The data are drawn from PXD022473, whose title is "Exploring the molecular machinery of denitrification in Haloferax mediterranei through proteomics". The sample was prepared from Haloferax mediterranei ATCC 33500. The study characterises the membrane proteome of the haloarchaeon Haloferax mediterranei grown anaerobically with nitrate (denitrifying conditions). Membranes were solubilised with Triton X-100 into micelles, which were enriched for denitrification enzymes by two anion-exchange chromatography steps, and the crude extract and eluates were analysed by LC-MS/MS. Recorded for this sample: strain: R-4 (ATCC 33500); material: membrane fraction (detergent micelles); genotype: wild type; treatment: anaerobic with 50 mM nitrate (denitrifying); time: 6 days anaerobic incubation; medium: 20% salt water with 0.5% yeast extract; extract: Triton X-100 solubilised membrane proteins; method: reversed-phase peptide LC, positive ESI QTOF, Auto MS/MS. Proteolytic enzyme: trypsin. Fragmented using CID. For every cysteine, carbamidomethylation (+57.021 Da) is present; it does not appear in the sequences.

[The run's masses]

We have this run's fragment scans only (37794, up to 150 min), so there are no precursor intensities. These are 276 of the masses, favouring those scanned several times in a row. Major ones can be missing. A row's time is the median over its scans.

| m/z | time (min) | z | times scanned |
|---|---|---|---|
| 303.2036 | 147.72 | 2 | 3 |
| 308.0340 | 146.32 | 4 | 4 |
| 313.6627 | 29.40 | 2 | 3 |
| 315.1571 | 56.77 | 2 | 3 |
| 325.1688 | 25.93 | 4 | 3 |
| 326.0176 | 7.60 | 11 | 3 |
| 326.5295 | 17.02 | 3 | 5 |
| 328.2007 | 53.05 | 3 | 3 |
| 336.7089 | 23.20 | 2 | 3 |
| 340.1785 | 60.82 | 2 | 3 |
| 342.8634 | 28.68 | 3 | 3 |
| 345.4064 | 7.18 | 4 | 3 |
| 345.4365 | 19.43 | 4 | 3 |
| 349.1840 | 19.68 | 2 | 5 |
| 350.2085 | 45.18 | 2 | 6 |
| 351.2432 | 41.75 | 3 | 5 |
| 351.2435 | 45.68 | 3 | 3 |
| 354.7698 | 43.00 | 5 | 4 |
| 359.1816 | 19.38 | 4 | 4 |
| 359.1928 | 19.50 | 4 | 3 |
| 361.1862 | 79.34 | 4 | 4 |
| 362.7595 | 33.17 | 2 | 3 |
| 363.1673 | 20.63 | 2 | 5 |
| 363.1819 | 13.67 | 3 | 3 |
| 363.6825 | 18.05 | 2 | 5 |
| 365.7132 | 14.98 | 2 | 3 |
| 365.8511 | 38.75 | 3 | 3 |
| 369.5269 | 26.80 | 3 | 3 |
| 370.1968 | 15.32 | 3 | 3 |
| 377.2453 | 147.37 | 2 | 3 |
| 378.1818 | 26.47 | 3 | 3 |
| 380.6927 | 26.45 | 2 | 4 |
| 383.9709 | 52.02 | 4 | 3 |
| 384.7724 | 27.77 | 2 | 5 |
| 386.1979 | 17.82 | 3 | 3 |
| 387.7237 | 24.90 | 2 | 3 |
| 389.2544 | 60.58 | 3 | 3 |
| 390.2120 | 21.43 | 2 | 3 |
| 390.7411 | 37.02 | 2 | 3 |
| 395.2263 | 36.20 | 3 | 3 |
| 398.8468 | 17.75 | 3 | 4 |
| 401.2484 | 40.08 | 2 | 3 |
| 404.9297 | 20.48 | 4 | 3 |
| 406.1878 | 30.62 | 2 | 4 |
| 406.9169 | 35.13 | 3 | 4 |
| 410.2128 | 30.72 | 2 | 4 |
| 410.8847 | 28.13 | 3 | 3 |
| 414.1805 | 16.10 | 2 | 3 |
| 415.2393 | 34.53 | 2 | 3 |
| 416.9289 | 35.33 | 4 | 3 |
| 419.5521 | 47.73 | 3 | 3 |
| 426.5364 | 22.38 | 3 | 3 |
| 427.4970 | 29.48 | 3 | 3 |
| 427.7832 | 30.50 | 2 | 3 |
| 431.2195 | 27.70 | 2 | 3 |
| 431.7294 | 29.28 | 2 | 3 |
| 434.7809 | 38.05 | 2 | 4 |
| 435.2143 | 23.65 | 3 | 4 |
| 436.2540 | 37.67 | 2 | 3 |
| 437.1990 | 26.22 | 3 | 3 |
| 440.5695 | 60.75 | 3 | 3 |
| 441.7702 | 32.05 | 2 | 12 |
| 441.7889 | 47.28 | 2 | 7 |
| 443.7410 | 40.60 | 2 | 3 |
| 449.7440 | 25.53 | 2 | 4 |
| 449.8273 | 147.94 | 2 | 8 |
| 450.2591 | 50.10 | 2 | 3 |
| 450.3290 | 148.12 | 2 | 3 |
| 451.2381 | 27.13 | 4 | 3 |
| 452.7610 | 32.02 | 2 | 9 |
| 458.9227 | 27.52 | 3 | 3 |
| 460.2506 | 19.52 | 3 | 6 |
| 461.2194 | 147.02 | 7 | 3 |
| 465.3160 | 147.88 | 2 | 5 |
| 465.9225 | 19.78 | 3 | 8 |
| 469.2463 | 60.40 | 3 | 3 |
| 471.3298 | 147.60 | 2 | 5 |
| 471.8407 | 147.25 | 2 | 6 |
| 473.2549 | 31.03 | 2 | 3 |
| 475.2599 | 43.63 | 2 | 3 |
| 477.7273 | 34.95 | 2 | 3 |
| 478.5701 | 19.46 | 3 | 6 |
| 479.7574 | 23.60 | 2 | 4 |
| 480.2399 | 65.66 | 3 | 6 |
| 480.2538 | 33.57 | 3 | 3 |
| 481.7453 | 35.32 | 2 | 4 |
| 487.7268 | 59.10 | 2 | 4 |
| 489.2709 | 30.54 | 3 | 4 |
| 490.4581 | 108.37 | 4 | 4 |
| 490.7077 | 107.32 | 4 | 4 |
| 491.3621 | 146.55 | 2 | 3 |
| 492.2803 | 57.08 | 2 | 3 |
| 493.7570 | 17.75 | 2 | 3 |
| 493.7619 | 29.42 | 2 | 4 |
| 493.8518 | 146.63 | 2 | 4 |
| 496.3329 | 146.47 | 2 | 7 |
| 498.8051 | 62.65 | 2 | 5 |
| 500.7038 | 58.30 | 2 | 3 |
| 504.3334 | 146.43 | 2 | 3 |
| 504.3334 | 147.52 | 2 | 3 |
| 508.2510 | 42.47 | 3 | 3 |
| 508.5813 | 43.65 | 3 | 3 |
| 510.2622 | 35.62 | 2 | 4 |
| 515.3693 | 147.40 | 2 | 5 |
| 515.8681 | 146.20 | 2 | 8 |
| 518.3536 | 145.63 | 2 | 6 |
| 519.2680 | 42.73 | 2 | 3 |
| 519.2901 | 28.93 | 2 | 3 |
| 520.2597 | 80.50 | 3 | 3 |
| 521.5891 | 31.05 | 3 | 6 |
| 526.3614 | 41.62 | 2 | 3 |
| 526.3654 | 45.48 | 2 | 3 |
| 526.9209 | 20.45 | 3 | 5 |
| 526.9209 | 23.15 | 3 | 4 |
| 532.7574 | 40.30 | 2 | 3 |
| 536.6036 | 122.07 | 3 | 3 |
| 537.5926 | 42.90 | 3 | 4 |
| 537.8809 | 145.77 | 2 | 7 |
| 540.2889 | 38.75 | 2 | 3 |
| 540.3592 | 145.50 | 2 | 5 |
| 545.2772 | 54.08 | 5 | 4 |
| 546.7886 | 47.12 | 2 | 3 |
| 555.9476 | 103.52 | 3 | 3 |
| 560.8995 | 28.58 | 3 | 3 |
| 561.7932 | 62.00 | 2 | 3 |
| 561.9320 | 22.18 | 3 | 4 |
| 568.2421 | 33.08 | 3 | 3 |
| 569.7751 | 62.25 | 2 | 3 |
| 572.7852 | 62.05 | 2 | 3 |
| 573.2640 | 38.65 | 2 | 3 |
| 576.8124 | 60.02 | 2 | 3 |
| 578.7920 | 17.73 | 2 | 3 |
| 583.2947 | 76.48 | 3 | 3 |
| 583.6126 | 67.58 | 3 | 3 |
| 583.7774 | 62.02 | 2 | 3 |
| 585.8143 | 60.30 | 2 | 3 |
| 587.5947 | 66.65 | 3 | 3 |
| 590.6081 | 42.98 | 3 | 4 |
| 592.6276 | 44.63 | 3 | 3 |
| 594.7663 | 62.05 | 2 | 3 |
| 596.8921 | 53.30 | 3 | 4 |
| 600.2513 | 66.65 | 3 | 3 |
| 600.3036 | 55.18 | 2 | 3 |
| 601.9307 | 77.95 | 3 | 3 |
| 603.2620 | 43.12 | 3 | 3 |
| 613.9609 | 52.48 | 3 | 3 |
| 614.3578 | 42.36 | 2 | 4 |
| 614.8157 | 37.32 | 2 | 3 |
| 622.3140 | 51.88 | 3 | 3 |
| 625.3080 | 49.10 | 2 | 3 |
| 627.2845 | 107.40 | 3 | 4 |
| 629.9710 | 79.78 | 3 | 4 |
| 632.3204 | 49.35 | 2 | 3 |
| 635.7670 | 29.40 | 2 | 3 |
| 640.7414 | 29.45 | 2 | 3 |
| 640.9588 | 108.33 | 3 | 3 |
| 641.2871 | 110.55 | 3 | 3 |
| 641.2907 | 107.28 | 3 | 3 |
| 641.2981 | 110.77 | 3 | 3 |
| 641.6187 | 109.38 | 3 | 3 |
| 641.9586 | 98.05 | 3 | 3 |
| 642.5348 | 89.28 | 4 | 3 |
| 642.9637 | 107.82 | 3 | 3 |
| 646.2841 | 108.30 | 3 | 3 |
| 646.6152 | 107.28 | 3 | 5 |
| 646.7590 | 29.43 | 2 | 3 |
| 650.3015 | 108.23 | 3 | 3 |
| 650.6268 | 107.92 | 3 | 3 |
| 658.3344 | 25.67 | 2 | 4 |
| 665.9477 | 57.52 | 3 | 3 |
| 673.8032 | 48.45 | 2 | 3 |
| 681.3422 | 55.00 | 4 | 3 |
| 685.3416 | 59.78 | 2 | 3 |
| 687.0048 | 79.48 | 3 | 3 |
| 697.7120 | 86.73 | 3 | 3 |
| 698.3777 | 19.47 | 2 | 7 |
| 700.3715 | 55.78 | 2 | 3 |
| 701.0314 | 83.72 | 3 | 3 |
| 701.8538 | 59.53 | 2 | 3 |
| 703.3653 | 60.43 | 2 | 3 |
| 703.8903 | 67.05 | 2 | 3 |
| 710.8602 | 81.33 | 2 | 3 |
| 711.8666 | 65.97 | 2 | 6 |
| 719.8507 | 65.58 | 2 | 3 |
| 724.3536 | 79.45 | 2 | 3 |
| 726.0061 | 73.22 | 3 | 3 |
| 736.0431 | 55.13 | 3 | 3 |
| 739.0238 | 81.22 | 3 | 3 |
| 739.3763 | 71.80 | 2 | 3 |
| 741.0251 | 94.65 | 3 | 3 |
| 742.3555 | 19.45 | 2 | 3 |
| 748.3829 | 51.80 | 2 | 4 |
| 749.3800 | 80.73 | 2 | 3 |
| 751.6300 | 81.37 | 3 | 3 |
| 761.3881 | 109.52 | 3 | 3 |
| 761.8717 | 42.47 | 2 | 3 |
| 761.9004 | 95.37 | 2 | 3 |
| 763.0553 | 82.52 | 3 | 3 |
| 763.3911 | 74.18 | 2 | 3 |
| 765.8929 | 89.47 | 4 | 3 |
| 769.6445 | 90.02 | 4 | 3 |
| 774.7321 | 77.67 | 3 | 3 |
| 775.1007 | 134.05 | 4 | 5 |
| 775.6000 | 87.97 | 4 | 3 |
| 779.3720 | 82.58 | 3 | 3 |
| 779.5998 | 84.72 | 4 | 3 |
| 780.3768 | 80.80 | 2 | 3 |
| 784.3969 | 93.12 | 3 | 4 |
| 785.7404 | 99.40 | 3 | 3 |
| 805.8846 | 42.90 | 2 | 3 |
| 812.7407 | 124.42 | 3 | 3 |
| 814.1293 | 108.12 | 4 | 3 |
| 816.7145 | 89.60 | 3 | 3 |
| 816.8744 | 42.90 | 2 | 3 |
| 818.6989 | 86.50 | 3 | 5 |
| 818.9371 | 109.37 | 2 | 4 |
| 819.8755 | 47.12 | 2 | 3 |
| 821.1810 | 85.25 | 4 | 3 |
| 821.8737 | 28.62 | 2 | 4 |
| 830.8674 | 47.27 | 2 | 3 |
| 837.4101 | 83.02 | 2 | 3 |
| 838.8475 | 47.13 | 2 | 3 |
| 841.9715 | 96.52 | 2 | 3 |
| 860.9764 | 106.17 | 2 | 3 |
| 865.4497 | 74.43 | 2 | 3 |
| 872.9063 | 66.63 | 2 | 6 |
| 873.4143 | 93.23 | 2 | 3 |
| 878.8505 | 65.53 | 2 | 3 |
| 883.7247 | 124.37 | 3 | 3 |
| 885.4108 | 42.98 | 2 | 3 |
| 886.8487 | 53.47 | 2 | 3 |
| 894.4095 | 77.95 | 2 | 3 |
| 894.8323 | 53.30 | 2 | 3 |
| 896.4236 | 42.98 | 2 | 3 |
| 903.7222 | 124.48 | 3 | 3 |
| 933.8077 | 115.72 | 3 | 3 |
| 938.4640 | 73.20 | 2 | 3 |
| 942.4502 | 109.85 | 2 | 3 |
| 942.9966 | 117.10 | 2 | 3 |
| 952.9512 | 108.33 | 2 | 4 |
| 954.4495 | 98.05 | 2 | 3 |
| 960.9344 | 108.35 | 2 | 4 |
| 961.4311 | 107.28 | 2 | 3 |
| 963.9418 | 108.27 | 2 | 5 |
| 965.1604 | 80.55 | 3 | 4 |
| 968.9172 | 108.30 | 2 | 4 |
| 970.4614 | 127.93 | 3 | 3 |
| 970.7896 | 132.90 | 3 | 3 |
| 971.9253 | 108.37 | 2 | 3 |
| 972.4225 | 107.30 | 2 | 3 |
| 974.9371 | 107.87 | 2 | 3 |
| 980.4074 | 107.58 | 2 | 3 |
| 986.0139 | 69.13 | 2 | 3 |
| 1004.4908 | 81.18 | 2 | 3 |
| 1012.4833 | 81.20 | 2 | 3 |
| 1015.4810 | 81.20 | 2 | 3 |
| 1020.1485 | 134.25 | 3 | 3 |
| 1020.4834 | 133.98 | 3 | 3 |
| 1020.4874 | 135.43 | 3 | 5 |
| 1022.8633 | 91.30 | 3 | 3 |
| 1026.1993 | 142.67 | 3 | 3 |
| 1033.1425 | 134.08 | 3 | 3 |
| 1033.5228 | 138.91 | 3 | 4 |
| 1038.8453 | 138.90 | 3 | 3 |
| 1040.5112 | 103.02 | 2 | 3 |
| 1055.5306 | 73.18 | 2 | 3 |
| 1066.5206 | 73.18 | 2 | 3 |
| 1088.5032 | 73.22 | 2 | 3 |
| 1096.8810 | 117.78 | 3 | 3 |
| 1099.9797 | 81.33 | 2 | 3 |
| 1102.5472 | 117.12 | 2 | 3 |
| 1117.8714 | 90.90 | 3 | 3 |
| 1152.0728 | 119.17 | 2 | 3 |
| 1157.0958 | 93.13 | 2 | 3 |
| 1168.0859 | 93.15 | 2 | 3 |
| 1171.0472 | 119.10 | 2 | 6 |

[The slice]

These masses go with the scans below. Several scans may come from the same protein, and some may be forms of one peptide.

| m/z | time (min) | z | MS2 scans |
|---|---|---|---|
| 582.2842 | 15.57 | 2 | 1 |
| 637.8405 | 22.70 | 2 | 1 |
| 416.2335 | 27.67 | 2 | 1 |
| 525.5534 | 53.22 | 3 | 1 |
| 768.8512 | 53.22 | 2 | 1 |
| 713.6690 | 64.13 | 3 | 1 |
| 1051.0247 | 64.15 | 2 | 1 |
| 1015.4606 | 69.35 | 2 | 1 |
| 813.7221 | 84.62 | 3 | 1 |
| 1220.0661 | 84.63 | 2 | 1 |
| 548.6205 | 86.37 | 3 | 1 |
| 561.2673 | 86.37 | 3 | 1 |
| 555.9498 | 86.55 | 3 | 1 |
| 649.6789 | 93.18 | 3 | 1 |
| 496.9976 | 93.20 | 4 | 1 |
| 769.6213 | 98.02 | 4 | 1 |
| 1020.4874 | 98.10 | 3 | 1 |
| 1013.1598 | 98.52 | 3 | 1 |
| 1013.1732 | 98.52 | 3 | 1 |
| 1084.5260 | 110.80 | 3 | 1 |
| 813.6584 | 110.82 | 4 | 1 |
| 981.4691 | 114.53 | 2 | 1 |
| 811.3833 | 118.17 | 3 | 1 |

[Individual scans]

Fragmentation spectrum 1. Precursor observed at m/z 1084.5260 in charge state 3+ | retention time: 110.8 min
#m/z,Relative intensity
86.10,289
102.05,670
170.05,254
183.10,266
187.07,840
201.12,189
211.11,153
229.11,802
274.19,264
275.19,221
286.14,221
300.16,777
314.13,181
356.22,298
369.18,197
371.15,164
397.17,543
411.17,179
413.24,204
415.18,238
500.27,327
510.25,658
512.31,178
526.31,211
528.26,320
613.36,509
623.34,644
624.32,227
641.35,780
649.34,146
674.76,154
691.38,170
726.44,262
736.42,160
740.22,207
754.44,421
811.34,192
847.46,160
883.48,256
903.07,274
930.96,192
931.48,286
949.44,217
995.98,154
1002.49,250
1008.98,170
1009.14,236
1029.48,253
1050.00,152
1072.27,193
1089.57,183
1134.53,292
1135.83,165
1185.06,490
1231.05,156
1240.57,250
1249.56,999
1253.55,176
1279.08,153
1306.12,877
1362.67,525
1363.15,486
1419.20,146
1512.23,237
Peak annotations: 274.19 is y2, 930.96 is y16^2, 1134.53 is y19^2, 1185.06 is y20^2, 1249.56 is y21^2, 1306.12 is y22^2, 1362.67 is y23^2, 1419.20 is y24^2, 1512.23 is y26^2, 229.11 is b2, 286.14 is b3, 415.18 is b4, 528.26 is b5, 641.35 is b6, 754.44 is b7, 883.48 is b8, 1240.57 is y21-18^2, 211.11 is b2-18, 397.17 is b4-18, 510.25 is b5-18, 623.34 is b6-18, 736.42 is b7-18, 102.05 is a1, 201.12 is a2, 500.27 is a5, 613.36 is a6, 726.44 is a7, 187.07 is int. GE, 300.16 is int. GEL, 356.22 is int. ELL, 413.24 is int. GELL, 86.10 is imm. L/I
Putative peptide: EVGELLIETDYESAQEDLEEKVESLEVR (90%)
Protein: Prefoldin subunit beta (pfdB, I3R287)

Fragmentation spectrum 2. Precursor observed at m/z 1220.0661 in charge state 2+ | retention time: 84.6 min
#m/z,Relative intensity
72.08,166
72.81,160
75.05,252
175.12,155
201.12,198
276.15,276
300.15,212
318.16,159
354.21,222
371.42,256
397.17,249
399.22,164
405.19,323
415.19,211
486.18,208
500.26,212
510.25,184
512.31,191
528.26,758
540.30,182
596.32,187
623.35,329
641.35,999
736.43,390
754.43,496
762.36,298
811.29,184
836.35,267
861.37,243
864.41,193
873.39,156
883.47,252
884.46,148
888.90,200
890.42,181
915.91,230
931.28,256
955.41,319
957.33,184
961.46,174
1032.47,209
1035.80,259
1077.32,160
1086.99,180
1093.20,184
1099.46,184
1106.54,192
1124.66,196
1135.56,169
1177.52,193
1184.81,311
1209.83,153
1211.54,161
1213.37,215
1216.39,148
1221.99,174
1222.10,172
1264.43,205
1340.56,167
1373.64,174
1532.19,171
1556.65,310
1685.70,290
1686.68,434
Relative to scan 1, this peptide measures about 812.44 Da lighter. Recurring here: that scan's b4, b5, b6, b7 and b8.
Peak annotations: 762.36 is y6, 890.42 is y7, 961.46 is y8, 1177.52 is y10, 1556.65 is y13, 1685.70 is y14, 415.19 is b4, 528.26 is b5, 641.35 is b6, 754.43 is b7, 883.47 is b8, 873.39 is y7-17, 397.17 is b4-18, 510.25 is b5-18, 623.35 is b6-18, 736.43 is b7-18, 1373.64 is b12-18, 1211.54 is prec-17^2, 300.15 is int. GEL, 399.22 is int. VGEL, 72.08 is imm. V
Putative peptide: EVGELLIETDYESAQEDLEEK (90%)
Protein: Prefoldin subunit beta (pfdB, I3R287)

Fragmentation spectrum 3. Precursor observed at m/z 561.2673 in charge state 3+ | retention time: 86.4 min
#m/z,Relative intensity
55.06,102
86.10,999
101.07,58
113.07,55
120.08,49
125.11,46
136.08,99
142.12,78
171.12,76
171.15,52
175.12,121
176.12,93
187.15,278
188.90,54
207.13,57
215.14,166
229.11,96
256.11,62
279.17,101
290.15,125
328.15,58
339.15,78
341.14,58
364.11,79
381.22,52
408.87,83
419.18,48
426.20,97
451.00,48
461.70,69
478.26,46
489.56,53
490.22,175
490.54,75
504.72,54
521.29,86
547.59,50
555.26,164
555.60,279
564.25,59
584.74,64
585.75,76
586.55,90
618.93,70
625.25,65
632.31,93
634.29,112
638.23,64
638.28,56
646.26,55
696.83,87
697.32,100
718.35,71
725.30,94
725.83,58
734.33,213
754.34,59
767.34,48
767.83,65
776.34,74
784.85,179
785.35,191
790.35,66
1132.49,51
Peak annotations: 175.12 is y1, 290.15 is y2, 419.18 is y3, 490.22 is y4, 634.29 is y11^2, 734.33 is y13^2, 784.85 is y14^2, 215.14 is b2, 725.83 is y13-17^2, 776.34 is y14-17^2, 187.15 is a2, 555.26 is prec-18^3, 555.60 is prec-17^3, 785.35 is y14^2 M+1
Putative peptide: LTAEVEVVEALAEDR with a calcium ion in place of two protons (+37.947 Da) (unlocalised) (90%)
Protein: Enoyl-CoA hydratase (maoC, I3R9Z0)

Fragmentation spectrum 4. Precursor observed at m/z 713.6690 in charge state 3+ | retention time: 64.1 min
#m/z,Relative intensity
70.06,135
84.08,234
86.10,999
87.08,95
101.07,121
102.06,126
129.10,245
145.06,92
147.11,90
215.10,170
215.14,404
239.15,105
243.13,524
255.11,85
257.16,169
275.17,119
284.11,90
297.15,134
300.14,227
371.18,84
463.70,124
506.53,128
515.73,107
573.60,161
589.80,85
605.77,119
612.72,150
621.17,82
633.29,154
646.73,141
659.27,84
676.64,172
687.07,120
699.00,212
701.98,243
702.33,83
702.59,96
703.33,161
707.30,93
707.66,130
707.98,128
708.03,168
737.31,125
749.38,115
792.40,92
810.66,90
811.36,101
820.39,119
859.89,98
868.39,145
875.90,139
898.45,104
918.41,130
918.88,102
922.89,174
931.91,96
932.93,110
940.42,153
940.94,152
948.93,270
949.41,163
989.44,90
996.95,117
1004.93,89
Peak annotations: no ion series assigned
Putative peptide: unknown

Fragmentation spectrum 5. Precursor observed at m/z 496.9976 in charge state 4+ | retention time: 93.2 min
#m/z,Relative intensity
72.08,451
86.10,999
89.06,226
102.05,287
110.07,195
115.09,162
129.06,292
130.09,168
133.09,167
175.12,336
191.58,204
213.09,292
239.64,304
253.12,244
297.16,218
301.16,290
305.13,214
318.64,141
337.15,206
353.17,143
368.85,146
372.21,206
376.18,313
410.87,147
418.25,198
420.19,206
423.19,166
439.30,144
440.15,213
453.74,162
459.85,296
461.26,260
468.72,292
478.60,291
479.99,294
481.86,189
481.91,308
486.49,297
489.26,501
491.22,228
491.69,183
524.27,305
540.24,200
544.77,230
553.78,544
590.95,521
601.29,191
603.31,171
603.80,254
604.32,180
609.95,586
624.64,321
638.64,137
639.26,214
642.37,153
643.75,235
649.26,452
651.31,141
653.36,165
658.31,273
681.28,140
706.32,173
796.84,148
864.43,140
Peak annotations: 175.12 is y1, 239.64 is y3^2, 297.16 is y4^2, 453.74 is y7^2, 489.26 is y8^2, 553.78 is y9^2, 603.31 is y10^2, 590.95 is y15^3, 624.64 is y16^3, 681.28 is b6, 461.26 is y3-17, 353.17 is y5-17^2, 544.77 is y9-18^2, 72.08 is imm. V, 86.10 is imm. L/I, 102.05 is imm. E
Putative peptide: LTAEVEVVEALAEDRFR with a calcium ion in place of two protons (+37.947 Da) (unlocalised) (90%)
Protein: Enoyl-CoA hydratase (maoC, I3R9Z0)

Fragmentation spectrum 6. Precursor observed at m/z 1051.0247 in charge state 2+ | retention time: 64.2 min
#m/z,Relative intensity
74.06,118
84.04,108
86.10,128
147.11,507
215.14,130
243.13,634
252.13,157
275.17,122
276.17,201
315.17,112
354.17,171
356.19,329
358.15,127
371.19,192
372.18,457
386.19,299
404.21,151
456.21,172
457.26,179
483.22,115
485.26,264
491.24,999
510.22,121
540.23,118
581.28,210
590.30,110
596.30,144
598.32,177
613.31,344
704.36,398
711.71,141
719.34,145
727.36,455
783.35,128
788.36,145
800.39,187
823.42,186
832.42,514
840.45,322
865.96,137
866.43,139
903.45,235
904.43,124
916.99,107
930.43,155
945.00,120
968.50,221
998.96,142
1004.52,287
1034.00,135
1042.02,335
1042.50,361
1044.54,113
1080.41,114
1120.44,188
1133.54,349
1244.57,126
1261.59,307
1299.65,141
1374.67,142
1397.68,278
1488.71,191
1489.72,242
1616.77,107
Peak annotations: 147.11 is y1, 275.17 is y2, 404.21 is y3, 491.24 is y4, 590.30 is y5, 704.36 is y6, 832.42 is y7, 903.45 is y8, 1004.52 is y9, 1133.54 is y10, 1261.59 is y11, 1374.67 is y12, 1488.71 is y13, 1616.77 is y14, 243.13 is b2, 372.18 is b3, 485.26 is b4, 613.31 is b5, 727.36 is b6, 840.45 is b7, 968.50 is b8, 1397.68 is b12, 1244.57 is y11-17, 800.39 is y14-17^2, 354.17 is b3-18, 596.30 is b5-17, 823.42 is b7-17, 215.14 is a2, 457.26 is a4, 1042.02 is prec-18^2, 1042.50 is prec-17^2, 356.19 is int. LQN, 371.19 is int. ELQ, 74.06 is imm. T, 84.04 is imm. E-18, 86.10 is imm. L/I, 1489.72 is y13 M+1
Putative peptide: LEELQNLQETAQNVSEQK (99%)
Protein: Prefoldin subunit beta (pfdB, I3R287)

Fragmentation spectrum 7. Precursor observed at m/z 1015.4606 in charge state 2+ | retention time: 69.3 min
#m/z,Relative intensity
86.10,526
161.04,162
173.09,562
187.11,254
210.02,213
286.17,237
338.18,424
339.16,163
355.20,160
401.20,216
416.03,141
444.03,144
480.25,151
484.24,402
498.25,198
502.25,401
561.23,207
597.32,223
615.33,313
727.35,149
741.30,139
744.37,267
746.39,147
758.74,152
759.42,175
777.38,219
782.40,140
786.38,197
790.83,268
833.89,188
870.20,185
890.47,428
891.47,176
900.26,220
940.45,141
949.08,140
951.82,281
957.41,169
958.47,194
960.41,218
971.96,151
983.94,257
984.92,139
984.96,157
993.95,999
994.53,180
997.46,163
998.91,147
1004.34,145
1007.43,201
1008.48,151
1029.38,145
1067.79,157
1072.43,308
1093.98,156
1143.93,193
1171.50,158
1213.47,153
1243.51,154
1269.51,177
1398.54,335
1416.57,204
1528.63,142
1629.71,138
Peak annotations: 338.18 is y2, 727.35 is y5, 957.41 is y7, 1072.43 is y8, 1171.50 is y9, 1528.63 is y12, 1629.71 is y13, 173.09 is b2, 286.17 is b3, 401.20 is b4, 502.25 is b5, 615.33 is b6, 744.37 is b7, 958.47 is b9, 1269.51 is y10-17, 1398.54 is y11-17, 484.24 is b5-18, 597.32 is b6-18, 940.45 is b9-18, 86.10 is imm. L/I
Putative peptide: TALDTLEDVDDDSK(carb)MYR (90%)
Protein: Prefoldin subunit beta (pfdB, I3R287)

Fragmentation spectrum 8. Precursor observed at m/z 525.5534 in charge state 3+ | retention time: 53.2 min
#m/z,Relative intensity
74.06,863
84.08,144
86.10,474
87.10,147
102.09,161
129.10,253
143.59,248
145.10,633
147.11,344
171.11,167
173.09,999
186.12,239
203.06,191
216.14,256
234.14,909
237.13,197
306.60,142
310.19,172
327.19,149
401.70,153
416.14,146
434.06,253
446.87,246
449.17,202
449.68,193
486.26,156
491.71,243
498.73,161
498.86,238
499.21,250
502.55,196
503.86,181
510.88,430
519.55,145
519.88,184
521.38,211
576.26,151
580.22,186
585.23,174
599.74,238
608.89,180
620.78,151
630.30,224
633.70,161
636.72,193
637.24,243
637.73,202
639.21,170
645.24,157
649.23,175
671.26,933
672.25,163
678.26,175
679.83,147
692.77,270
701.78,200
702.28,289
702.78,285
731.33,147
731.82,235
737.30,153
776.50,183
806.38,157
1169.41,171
Peak annotations: no ion series assigned
Putative peptide: unknown

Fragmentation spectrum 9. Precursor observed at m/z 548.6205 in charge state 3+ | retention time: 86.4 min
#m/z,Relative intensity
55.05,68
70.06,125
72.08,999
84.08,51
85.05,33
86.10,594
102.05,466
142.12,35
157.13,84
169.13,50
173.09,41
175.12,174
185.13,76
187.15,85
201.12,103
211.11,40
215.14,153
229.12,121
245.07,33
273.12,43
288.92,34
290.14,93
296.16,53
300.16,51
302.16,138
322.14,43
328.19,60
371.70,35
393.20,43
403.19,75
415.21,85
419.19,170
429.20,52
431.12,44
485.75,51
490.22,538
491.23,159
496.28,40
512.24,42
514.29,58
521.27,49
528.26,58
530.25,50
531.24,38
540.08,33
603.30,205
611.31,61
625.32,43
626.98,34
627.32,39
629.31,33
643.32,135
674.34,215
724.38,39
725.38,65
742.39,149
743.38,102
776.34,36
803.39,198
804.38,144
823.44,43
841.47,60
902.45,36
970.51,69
Relative to scan 3, this peptide measures about 37.94 Da lighter. Shared peaks include scan 3's b2, y1, y2, y3 and y4.
Peak annotations: 175.12 is y1, 290.14 is y2, 419.19 is y3, 490.22 is y4, 603.30 is y5, 302.16 is y5^2, 674.34 is y6, 803.39 is y7, 902.45 is y8, 215.14 is b2, 415.21 is b4, 514.29 is b5, 643.32 is b6, 742.39 is b7, 841.47 is b8, 970.51 is b9, 273.12 is y2-17, 393.20 is y7-18^2, 496.28 is b5-18, 625.32 is b6-18, 724.38 is b7-18, 187.15 is a2, 157.13 is int. AL-28, 173.09 is int. TA, 185.13 is int. AL, 201.12 is int. EV-28, 229.12 is int. EV, 328.19 is int. VEV, 429.20 is int. AEVE, 72.08 is imm. V, 86.10 is imm. L/I, 102.05 is imm. E
Putative peptide: LTAEVEVVEALAEDR (99%)
Protein: Enoyl-CoA hydratase (maoC, I3R9Z0)

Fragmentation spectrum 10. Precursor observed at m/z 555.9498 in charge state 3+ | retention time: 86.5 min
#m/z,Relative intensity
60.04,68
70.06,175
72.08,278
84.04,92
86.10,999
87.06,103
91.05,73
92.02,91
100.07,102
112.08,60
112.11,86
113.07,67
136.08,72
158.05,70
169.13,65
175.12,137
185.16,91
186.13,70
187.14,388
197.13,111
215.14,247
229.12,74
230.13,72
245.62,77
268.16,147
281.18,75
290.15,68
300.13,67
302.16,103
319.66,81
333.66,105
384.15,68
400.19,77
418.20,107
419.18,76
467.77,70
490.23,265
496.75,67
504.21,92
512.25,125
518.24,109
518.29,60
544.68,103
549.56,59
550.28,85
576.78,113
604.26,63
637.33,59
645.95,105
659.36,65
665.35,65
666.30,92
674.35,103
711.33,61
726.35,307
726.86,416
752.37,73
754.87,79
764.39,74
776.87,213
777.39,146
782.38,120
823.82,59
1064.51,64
Against scan 9, the neutral mass is about 21.99 Da heavier. Recurring here: scan 9's b2, y1, y2, y3, y4 and y6. Shifted by that mass: scan 9's b7 to 764.39.
Peak annotations: 175.12 is y1, 290.15 is y2, 419.18 is y3, 490.23 is y4, 245.62 is y4^2, 674.35 is y6, 576.78 is y10^2, 726.35 is y13^2, 776.87 is y14^2, 215.14 is b2, 764.39 is b7, 197.13 is b2-18, 268.16 is b3-18, 187.14 is a2, 550.28 is prec-17^3, 229.12 is int. EV, 72.08 is imm. V, 86.10 is imm. L/I
Putative peptide: LTAEVEVVEALAEDR plus a sodium ion in place of a proton (+21.982 Da), site not determined (90%)
Protein: Enoyl-CoA hydratase (maoC, I3R9Z0)

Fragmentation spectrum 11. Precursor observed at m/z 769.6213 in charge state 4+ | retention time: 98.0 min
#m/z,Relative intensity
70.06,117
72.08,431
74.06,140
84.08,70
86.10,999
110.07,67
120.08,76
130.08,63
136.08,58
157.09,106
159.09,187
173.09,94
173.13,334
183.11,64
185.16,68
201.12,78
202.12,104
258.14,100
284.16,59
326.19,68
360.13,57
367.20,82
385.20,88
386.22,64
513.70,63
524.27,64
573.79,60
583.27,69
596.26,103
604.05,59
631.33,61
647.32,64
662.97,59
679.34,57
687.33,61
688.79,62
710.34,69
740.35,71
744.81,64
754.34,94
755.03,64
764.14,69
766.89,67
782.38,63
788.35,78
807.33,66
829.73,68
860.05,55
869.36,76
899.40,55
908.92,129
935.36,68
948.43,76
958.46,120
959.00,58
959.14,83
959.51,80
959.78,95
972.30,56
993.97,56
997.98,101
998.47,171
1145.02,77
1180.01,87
Peak annotations: 596.26 is y5, 754.34 is y7, 869.36 is y8, 908.92 is y17^2, 958.46 is y18^2, 993.97 is y19^2, 201.12 is b2, 631.33 is y12-18^2, 183.11 is b2-18, 284.16 is b3-18, 385.20 is b4-18, 173.13 is a2, 70.06 is imm. P, 72.08 is imm. V, 74.06 is imm. T, 86.10 is imm. L/I
Putative peptide: LSTTVTNADGEAVIEGEAVVLVDSAPDHVE + a potassium ion in place of a proton (+37.956 Da) (site open) (40%)
Protein: Enoyl-CoA hydratase (maoC, I3R9Z0), if the peptide is right

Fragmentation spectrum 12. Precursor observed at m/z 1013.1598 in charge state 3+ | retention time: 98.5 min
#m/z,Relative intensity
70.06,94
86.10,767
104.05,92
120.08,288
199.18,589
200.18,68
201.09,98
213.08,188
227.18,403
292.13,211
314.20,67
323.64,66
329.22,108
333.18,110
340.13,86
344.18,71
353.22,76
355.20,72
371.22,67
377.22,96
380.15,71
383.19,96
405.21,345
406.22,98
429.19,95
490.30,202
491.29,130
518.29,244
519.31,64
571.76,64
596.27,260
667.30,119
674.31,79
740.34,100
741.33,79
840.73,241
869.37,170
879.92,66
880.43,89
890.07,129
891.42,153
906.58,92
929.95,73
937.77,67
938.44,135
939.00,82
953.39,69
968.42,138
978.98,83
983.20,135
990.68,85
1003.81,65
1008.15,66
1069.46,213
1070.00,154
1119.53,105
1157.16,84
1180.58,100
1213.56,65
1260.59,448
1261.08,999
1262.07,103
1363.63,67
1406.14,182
Peak annotations: 333.18 is y3, 1260.59 is y22^2, 1406.14 is y25^2, 937.77 is y25^3, 227.18 is b2, 314.20 is b3, 371.22 is b4, 518.29 is b5, 353.22 is b4-18, 1213.56 is b22-17^2, 199.18 is a2, 490.30 is a5, 292.13 is int. SGF, 383.19 is int. PDAV, 405.21 is int. ISGF, 70.06 is imm. P, 86.10 is imm. L/I, 120.08 is imm. F, 200.18 is a2 M+1, 1261.08 is y22^2 M+1
Putative peptide: IISGFPDAVIEDPEFTDETRPLFDGEK (50%); or LSTTVTNADGEAVIEGEAVVLVDSAPDHVE (10%)
Protein: Enolase (HFX_2343, I3R720), if the peptide is right

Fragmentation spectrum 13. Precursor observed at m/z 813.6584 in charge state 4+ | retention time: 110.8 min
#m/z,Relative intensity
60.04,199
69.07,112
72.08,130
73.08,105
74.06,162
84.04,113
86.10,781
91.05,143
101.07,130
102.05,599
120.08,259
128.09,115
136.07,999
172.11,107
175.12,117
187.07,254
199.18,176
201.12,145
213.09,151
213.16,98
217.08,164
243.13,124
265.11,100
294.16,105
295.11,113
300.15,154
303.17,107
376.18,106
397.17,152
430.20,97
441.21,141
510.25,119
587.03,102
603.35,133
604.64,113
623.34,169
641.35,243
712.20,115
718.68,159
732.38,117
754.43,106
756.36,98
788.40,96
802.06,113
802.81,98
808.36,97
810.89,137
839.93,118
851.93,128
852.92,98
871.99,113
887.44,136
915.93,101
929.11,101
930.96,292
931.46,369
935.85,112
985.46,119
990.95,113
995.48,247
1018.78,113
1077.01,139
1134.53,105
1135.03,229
Same neutral mass as scan 1, in a different charge state and at about the same time. Recurring here: that scan's b6, b7, y16^2 and y19^2.
Peak annotations: 603.35 is y5, 732.38 is y6, 851.93 is y14^2, 887.44 is y15^2, 930.96 is y16^2, 995.48 is y17^2, 1077.01 is y18^2, 1134.53 is y19^2, 641.35 is b6, 754.43 is b7, 397.17 is b4-18, 510.25 is b5-18, 623.34 is b6-18, 102.05 is a1, 201.12 is a2, 243.13 is int. EL, 60.04 is imm. S, 72.08 is imm. V, 74.06 is imm. T, 86.10 is imm. L/I, 101.07 is imm. Q, 136.07 is imm. Y, 931.46 is y16^2 M+1, 1135.03 is y19^2 M+1
Putative peptide: EVGELLIETDYESAQEDLEEKVESLEVR (90%)
Protein: Prefoldin subunit beta (pfdB, I3R287)

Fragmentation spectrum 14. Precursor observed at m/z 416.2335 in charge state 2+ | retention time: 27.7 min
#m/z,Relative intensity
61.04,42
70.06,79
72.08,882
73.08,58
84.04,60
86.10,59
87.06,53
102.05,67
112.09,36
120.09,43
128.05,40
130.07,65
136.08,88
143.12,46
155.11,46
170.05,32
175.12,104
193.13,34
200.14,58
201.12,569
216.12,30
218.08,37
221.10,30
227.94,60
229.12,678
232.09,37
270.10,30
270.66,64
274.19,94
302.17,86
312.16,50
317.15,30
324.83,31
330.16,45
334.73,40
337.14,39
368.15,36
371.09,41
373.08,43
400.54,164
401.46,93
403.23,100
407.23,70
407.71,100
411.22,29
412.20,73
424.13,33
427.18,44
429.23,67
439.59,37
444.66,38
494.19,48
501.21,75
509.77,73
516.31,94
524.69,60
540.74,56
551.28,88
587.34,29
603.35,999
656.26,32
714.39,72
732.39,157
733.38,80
Peak annotations: 175.12 is y1, 274.19 is y2, 403.23 is y3, 516.31 is y4, 603.35 is y5, 732.39 is y6, 229.12 is b2, 429.23 is b4, 714.39 is y6-18, 411.22 is b4-18, 201.12 is a2, 407.23 is prec-18^2, 72.08 is imm. V, 84.04 is imm. E-18, 86.10 is imm. L/I, 112.09 is imm. R-17
Putative peptide: VESLEVR (99%)
Protein: Prefoldin subunit beta (pfdB, I3R287)

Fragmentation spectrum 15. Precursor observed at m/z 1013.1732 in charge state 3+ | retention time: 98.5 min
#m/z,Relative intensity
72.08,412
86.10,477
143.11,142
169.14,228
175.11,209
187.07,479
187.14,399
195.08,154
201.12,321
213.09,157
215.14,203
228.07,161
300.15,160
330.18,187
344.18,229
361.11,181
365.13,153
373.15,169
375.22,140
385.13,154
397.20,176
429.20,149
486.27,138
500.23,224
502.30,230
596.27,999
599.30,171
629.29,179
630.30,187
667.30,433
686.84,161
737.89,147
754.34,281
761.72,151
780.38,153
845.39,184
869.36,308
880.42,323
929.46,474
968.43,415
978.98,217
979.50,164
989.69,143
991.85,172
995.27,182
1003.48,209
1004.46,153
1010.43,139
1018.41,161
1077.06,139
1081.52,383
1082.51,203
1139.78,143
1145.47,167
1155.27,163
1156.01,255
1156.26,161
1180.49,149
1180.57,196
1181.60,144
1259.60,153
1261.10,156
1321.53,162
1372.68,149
Peak annotations: 596.27 is y5, 667.30 is y6, 754.34 is y7, 869.36 is y8, 968.43 is y9, 1081.52 is y10, 1180.57 is y11, 201.12 is b2, 502.30 is b5, 1259.60 is b13, 1372.68 is b14, 300.15 is int. EAV, 429.20 is int. IEGE, 72.08 is imm. V, 86.10 is imm. L/I
Putative peptide: LSTTVTNADGEAVIEGEAVVLVDSAPDHVE (90%)
Protein: Enoyl-CoA hydratase (maoC, I3R9Z0)

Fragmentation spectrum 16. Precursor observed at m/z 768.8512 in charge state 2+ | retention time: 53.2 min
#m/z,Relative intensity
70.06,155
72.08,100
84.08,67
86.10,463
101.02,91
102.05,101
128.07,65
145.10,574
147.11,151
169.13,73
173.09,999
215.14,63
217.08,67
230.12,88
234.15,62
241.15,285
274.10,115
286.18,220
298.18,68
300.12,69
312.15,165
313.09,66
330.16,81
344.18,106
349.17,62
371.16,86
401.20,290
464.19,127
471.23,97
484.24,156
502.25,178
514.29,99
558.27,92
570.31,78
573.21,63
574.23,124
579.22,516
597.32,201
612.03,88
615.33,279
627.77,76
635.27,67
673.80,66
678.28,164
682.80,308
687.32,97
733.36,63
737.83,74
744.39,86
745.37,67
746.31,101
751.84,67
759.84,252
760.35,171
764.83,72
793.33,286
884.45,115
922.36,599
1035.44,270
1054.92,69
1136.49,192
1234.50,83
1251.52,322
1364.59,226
Relative to scan 7, this peptide measures about 493.22 Da lighter. Shared peaks include that scan's b2, b3, b4, b5, b6 and b7. Moved by the same mass: scan 7's y7 to 464.19 (y4 here), y8 to 579.22 (y5 here), y9 to 678.28 (y6 here), y13 to 1136.49 (y10 here).
Peak annotations: 147.11 is y1, 234.15 is y2, 349.17 is y3, 464.19 is y4, 579.22 is y5, 678.28 is y6, 793.33 is y7, 922.36 is y8, 1035.44 is y9, 1136.49 is y10, 1251.52 is y11, 1364.59 is y12, 682.80 is y12^2, 173.09 is b2, 286.18 is b3, 401.20 is b4, 502.25 is b5, 615.33 is b6, 744.39 is b7, 1234.50 is y11-17, 673.80 is y12-18^2, 484.24 is b5-18, 597.32 is b6-18, 145.10 is a2, 759.84 is prec-18^2, 215.14 is int. TL, 344.18 is int. TLE, 72.08 is imm. V, 84.08 is imm. K-17, 86.10 is imm. L/I, 102.05 is imm. E
Putative peptide: TALDTLEDVDDDSK (99%)
Protein: Prefoldin subunit beta (pfdB, I3R287)

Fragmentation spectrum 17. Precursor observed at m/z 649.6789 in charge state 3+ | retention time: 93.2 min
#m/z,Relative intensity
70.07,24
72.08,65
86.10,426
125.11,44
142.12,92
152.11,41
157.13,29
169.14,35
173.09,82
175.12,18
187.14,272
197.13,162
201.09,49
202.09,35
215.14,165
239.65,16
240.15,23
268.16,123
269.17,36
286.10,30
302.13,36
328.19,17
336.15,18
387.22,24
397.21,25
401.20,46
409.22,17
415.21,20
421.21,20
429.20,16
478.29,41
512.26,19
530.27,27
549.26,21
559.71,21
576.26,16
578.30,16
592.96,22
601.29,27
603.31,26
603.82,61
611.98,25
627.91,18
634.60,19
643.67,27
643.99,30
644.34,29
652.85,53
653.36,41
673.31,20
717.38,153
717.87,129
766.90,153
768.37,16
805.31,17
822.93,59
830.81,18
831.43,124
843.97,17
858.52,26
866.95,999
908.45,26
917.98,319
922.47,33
Relative to scan 5, this peptide measures about 37.95 Da lighter. The peaks in common include that scan's y1, y3^2 and y10^2. Moved by the same mass, divided by the ion's charge: scan 5's y16^3 to 611.98.
Peak annotations: 175.12 is y1, 478.29 is y3, 239.65 is y3^2, 397.21 is y6^2, 603.31 is y10^2, 652.85 is y11^2, 717.38 is y12^2, 766.90 is y13^2, 831.43 is y14^2, 866.95 is y15^2, 611.98 is y16^3, 215.14 is b2, 415.21 is b4, 644.34 is y11-17^2, 822.93 is y14-17^2, 908.45 is y16-18^2, 197.13 is b2-18, 268.16 is b3-18, 187.14 is a2, 643.67 is prec-18^3, 173.09 is int. TA, 201.09 is int. AE, 302.13 is int. TAE, 401.20 is int. TAEV, 429.20 is int. AEVE, 72.08 is imm. V, 86.10 is imm. L/I
Putative peptide: LTAEVEVVEALAEDRFR (99%)
Protein: Enoyl-CoA hydratase (maoC, I3R9Z0)

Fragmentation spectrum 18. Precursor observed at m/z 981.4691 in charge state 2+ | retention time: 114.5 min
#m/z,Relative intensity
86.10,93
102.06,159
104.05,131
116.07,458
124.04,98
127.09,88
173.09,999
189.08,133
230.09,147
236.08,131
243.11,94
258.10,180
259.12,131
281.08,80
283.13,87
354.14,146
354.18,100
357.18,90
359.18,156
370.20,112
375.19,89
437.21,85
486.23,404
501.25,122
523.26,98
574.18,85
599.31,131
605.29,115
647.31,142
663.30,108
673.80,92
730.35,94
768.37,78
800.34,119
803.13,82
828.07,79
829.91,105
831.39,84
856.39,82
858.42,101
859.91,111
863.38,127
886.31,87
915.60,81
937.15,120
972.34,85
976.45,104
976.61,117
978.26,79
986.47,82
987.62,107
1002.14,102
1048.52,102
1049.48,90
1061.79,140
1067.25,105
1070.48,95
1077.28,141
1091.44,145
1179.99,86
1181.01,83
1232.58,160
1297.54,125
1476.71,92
Peak annotations: 116.07 is y1, 173.09 is y2, 486.23 is y6, 599.31 is y7, 730.35 is y8, 858.42 is y9, 986.47 is y10, 605.29 is b5, 863.38 is b7, 976.45 is b8, 1232.58 is b10, 1476.71 is b12, 243.11 is int. QGG, 501.25 is int. LQQM, 86.10 is imm. L/I, 104.05 is imm. M
Putative peptide: FESLQEELQQMLQGGAGP (99%)
Protein: Prefoldin subunit beta (pfdB, I3R287)

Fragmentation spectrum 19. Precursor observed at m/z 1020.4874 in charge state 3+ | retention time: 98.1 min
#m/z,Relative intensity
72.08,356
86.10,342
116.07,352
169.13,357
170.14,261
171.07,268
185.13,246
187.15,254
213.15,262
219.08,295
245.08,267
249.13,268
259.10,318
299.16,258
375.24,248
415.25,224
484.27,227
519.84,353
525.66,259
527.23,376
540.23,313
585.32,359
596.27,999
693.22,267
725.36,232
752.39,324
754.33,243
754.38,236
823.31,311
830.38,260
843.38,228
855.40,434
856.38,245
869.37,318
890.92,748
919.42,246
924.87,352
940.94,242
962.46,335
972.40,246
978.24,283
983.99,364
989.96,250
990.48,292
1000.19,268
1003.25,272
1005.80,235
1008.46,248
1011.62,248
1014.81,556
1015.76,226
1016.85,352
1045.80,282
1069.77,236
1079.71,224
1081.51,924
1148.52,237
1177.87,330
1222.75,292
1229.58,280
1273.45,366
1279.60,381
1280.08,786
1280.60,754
Peak annotations: 596.27 is y5, 754.33 is y7, 869.37 is y8, 1081.51 is y10, 1279.60 is y25^2, 585.32 is b6-18, 1014.81 is prec-17^3, 72.08 is imm. V, 86.10 is imm. L/I
Putative peptide: LSTTVTNADGEAVIEGEAVVLVDSAPDHVE, carrying a sodium ion in place of a proton (+21.982 Da) at an undetermined site (40%)
Protein: Enoyl-CoA hydratase (maoC, I3R9Z0), if the peptide is right

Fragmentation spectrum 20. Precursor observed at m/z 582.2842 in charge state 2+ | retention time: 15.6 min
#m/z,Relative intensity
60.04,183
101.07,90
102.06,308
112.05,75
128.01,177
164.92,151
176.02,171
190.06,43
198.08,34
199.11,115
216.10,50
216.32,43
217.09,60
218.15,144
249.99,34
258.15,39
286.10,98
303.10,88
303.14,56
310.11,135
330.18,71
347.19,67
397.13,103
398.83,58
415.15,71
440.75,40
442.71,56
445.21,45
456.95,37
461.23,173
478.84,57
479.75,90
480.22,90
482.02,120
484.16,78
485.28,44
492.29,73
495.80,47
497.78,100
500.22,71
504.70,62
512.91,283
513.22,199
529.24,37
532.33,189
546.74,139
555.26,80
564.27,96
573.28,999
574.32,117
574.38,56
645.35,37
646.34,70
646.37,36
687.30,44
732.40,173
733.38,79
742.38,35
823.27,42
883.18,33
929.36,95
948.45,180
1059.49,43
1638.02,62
Peak annotations: 218.15 is y2, 347.19 is y3, 461.23 is y4, 574.32 is y5, 645.35 is y6, 732.40 is y7, 948.45 is y9, 216.10 is b2, 286.10 is b3-17, 415.15 is b4-17, 101.07 is a1, 573.28 is prec-18^2, 60.04 is imm. S, 102.06 is imm. E
Putative peptide: QSSESALNEAK (99%)
Protein: Prefoldin subunit beta (pfdB, I3R287)

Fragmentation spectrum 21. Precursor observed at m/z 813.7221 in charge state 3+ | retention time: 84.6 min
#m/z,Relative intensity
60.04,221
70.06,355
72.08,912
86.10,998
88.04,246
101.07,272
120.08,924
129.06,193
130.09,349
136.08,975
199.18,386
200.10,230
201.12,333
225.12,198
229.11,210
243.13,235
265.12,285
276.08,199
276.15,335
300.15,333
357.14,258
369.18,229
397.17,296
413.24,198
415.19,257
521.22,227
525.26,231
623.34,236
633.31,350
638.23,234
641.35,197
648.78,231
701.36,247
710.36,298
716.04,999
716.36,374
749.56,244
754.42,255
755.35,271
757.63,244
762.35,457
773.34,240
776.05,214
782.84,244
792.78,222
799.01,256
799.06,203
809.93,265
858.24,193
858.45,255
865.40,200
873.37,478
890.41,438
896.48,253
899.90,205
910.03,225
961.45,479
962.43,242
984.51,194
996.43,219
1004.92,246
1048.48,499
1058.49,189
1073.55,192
Same neutral mass as scan 2, in a different charge state and at about the same time. The peaks in common include that scan's b4, b6, b7, y6, y7 and y8.
Peak annotations: 276.15 is y2, 633.31 is y5, 762.35 is y6, 890.41 is y7, 961.45 is y8, 1048.48 is y9, 899.90 is y15^2, 229.11 is b2, 415.19 is b4, 641.35 is b6, 754.42 is b7, 984.51 is b9, 130.09 is y1-17, 873.37 is y7-17, 397.17 is b4-18, 623.34 is b6-18, 201.12 is a2, 200.10 is int. AQ, 243.13 is int. EL, 300.15 is int. GEL, 413.24 is int. GELL, 72.08 is imm. V, 86.10 is imm. L/I, 88.04 is imm. D, 101.07 is imm. Q, 136.08 is imm. Y
Putative peptide: EVGELLIETDYESAQEDLEEK (99%)
Protein: Prefoldin subunit beta (pfdB, I3R287)

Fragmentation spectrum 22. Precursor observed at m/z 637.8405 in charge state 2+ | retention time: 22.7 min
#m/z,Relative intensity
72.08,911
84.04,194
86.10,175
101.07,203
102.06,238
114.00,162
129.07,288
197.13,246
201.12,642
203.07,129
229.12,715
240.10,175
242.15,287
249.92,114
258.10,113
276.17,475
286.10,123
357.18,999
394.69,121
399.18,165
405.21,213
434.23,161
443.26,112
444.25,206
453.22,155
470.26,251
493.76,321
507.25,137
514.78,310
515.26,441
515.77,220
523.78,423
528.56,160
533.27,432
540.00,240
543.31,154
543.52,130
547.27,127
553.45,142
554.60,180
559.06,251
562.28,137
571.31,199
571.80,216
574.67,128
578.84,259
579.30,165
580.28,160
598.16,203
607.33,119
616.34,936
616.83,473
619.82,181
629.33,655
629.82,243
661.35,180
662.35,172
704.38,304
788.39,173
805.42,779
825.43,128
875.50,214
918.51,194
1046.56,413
Peak annotations: 276.17 is y2, 405.21 is y3, 533.27 is y4, 704.38 is y5, 805.42 is y6, 918.51 is y7, 1046.56 is y8, 523.78 is y8^2, 229.12 is b2, 357.18 is b3, 470.26 is b4, 571.31 is b5, 515.26 is y4-18, 788.39 is y6-17, 514.78 is y8-18^2, 579.30 is y9-18^2, 201.12 is a2, 629.33 is prec-17^2, 242.15 is int. QL, 72.08 is imm. V, 86.10 is imm. L/I, 101.07 is imm. Q, 102.06 is imm. E
Putative peptide: VEQLTK(carb)QETR (90%)
Protein: Prefoldin subunit beta (pfdB, I3R287)

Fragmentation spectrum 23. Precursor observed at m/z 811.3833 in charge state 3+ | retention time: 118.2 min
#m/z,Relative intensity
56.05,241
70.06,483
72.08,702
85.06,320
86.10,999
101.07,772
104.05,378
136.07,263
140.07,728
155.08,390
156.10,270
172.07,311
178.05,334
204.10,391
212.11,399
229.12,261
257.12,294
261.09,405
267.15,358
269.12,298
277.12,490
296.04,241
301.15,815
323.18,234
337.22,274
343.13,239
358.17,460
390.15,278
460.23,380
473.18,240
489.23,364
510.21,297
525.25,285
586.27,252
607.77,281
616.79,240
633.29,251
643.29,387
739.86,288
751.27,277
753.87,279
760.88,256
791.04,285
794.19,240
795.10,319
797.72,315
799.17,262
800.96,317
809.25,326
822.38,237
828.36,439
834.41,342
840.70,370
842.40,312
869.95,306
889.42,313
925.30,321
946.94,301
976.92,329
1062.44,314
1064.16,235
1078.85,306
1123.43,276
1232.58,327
Against scan 18, this peptide measures about 470.20 Da heavier. Shared peaks include that scan's b10. Moved by the same mass: that scan's y1 to 586.27 (y7 here), y2 to 643.29 (y8 here).
Peak annotations: 204.10 is y3, 301.15 is y4, 358.17 is y5, 586.27 is y7, 643.29 is y8, 828.36 is y11, 277.12 is b2, 1232.58 is b10, 70.06 is imm. P, 86.10 is imm. L/I, 101.07 is imm. Q, 104.05 is imm. M
Putative peptide: FESLQEELQQMLQGGAGPMGPGGA (90%)
Protein: Prefoldin subunit beta (pfdB, I3R287)

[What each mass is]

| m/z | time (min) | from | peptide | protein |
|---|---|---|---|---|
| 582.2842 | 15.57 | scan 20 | QSSESALNEAK | pfdB |
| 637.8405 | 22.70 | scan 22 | VEQLTK(carb)QETR | pfdB |
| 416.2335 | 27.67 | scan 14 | VESLEVR | pfdB |
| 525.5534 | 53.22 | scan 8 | not assigned | - |
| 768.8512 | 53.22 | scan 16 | TALDTLEDVDDDSK | pfdB |
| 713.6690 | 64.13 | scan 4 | not assigned | - |
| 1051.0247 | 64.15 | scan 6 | LEELQNLQETAQNVSEQK | pfdB |
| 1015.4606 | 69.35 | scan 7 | TALDTLEDVDDDSK(carb)MYR | pfdB |
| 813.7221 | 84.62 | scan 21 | EVGELLIETDYESAQEDLEEK | pfdB |
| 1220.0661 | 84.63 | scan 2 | EVGELLIETDYESAQEDLEEK | pfdB |
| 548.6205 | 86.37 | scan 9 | LTAEVEVVEALAEDR | maoC |
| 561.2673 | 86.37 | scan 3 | LTAEVEVVEALAEDR, carrying a calcium ion in place of two protons (+37.947 Da) at an undetermined site | maoC |
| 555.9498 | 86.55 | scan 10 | LTAEVEVVEALAEDR with a sodium ion in place of a proton (+21.982 Da) (unlocalised) | maoC |
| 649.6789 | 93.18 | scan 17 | LTAEVEVVEALAEDRFR | maoC |
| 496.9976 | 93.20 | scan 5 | LTAEVEVVEALAEDRFR and a calcium ion in place of two protons (+37.947 Da), position not fixed by the fragments | maoC |
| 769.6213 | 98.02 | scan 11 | LSTTVTNADGEAVIEGEAVVLVDSAPDHVE with a potassium ion in place of a proton (+37.956 Da); the site is not settled (only a guess) | maoC, if the peptide is right |
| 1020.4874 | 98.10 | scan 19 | LSTTVTNADGEAVIEGEAVVLVDSAPDHVE, carrying a sodium ion in place of a proton (+21.982 Da) at an undetermined site (only a guess) | maoC, if the peptide is right |
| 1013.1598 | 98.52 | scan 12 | IISGFPDAVIEDPEFTDETRPLFDGEK (uncertain) | Enolase (I3R720), if the peptide is right |
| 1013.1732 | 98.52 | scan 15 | LSTTVTNADGEAVIEGEAVVLVDSAPDHVE | maoC |
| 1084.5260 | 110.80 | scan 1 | EVGELLIETDYESAQEDLEEKVESLEVR | pfdB |
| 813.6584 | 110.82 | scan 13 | EVGELLIETDYESAQEDLEEKVESLEVR | pfdB |
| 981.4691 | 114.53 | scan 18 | FESLQEELQQMLQGGAGP | pfdB |
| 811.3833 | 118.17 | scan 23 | FESLQEELQQMLQGGAGPMGPGGA | pfdB |

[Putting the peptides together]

- Scans 1, 2, 6, 7, 13, 14, 16, 18, 20, 21, 22 and 23: 10 peptides of Prefoldin subunit beta (pfdB, I3R287). These scans cover residues 13-96 and 101-124 of its 124 residues.
- Scans 3, 5, 9, 10, 15 and 17: 3 peptides of Enoyl-CoA hydratase (maoC, I3R9Z0). These scans cover residues 173-219 of its 219 residues. Scans 11 and 19 may belong here too.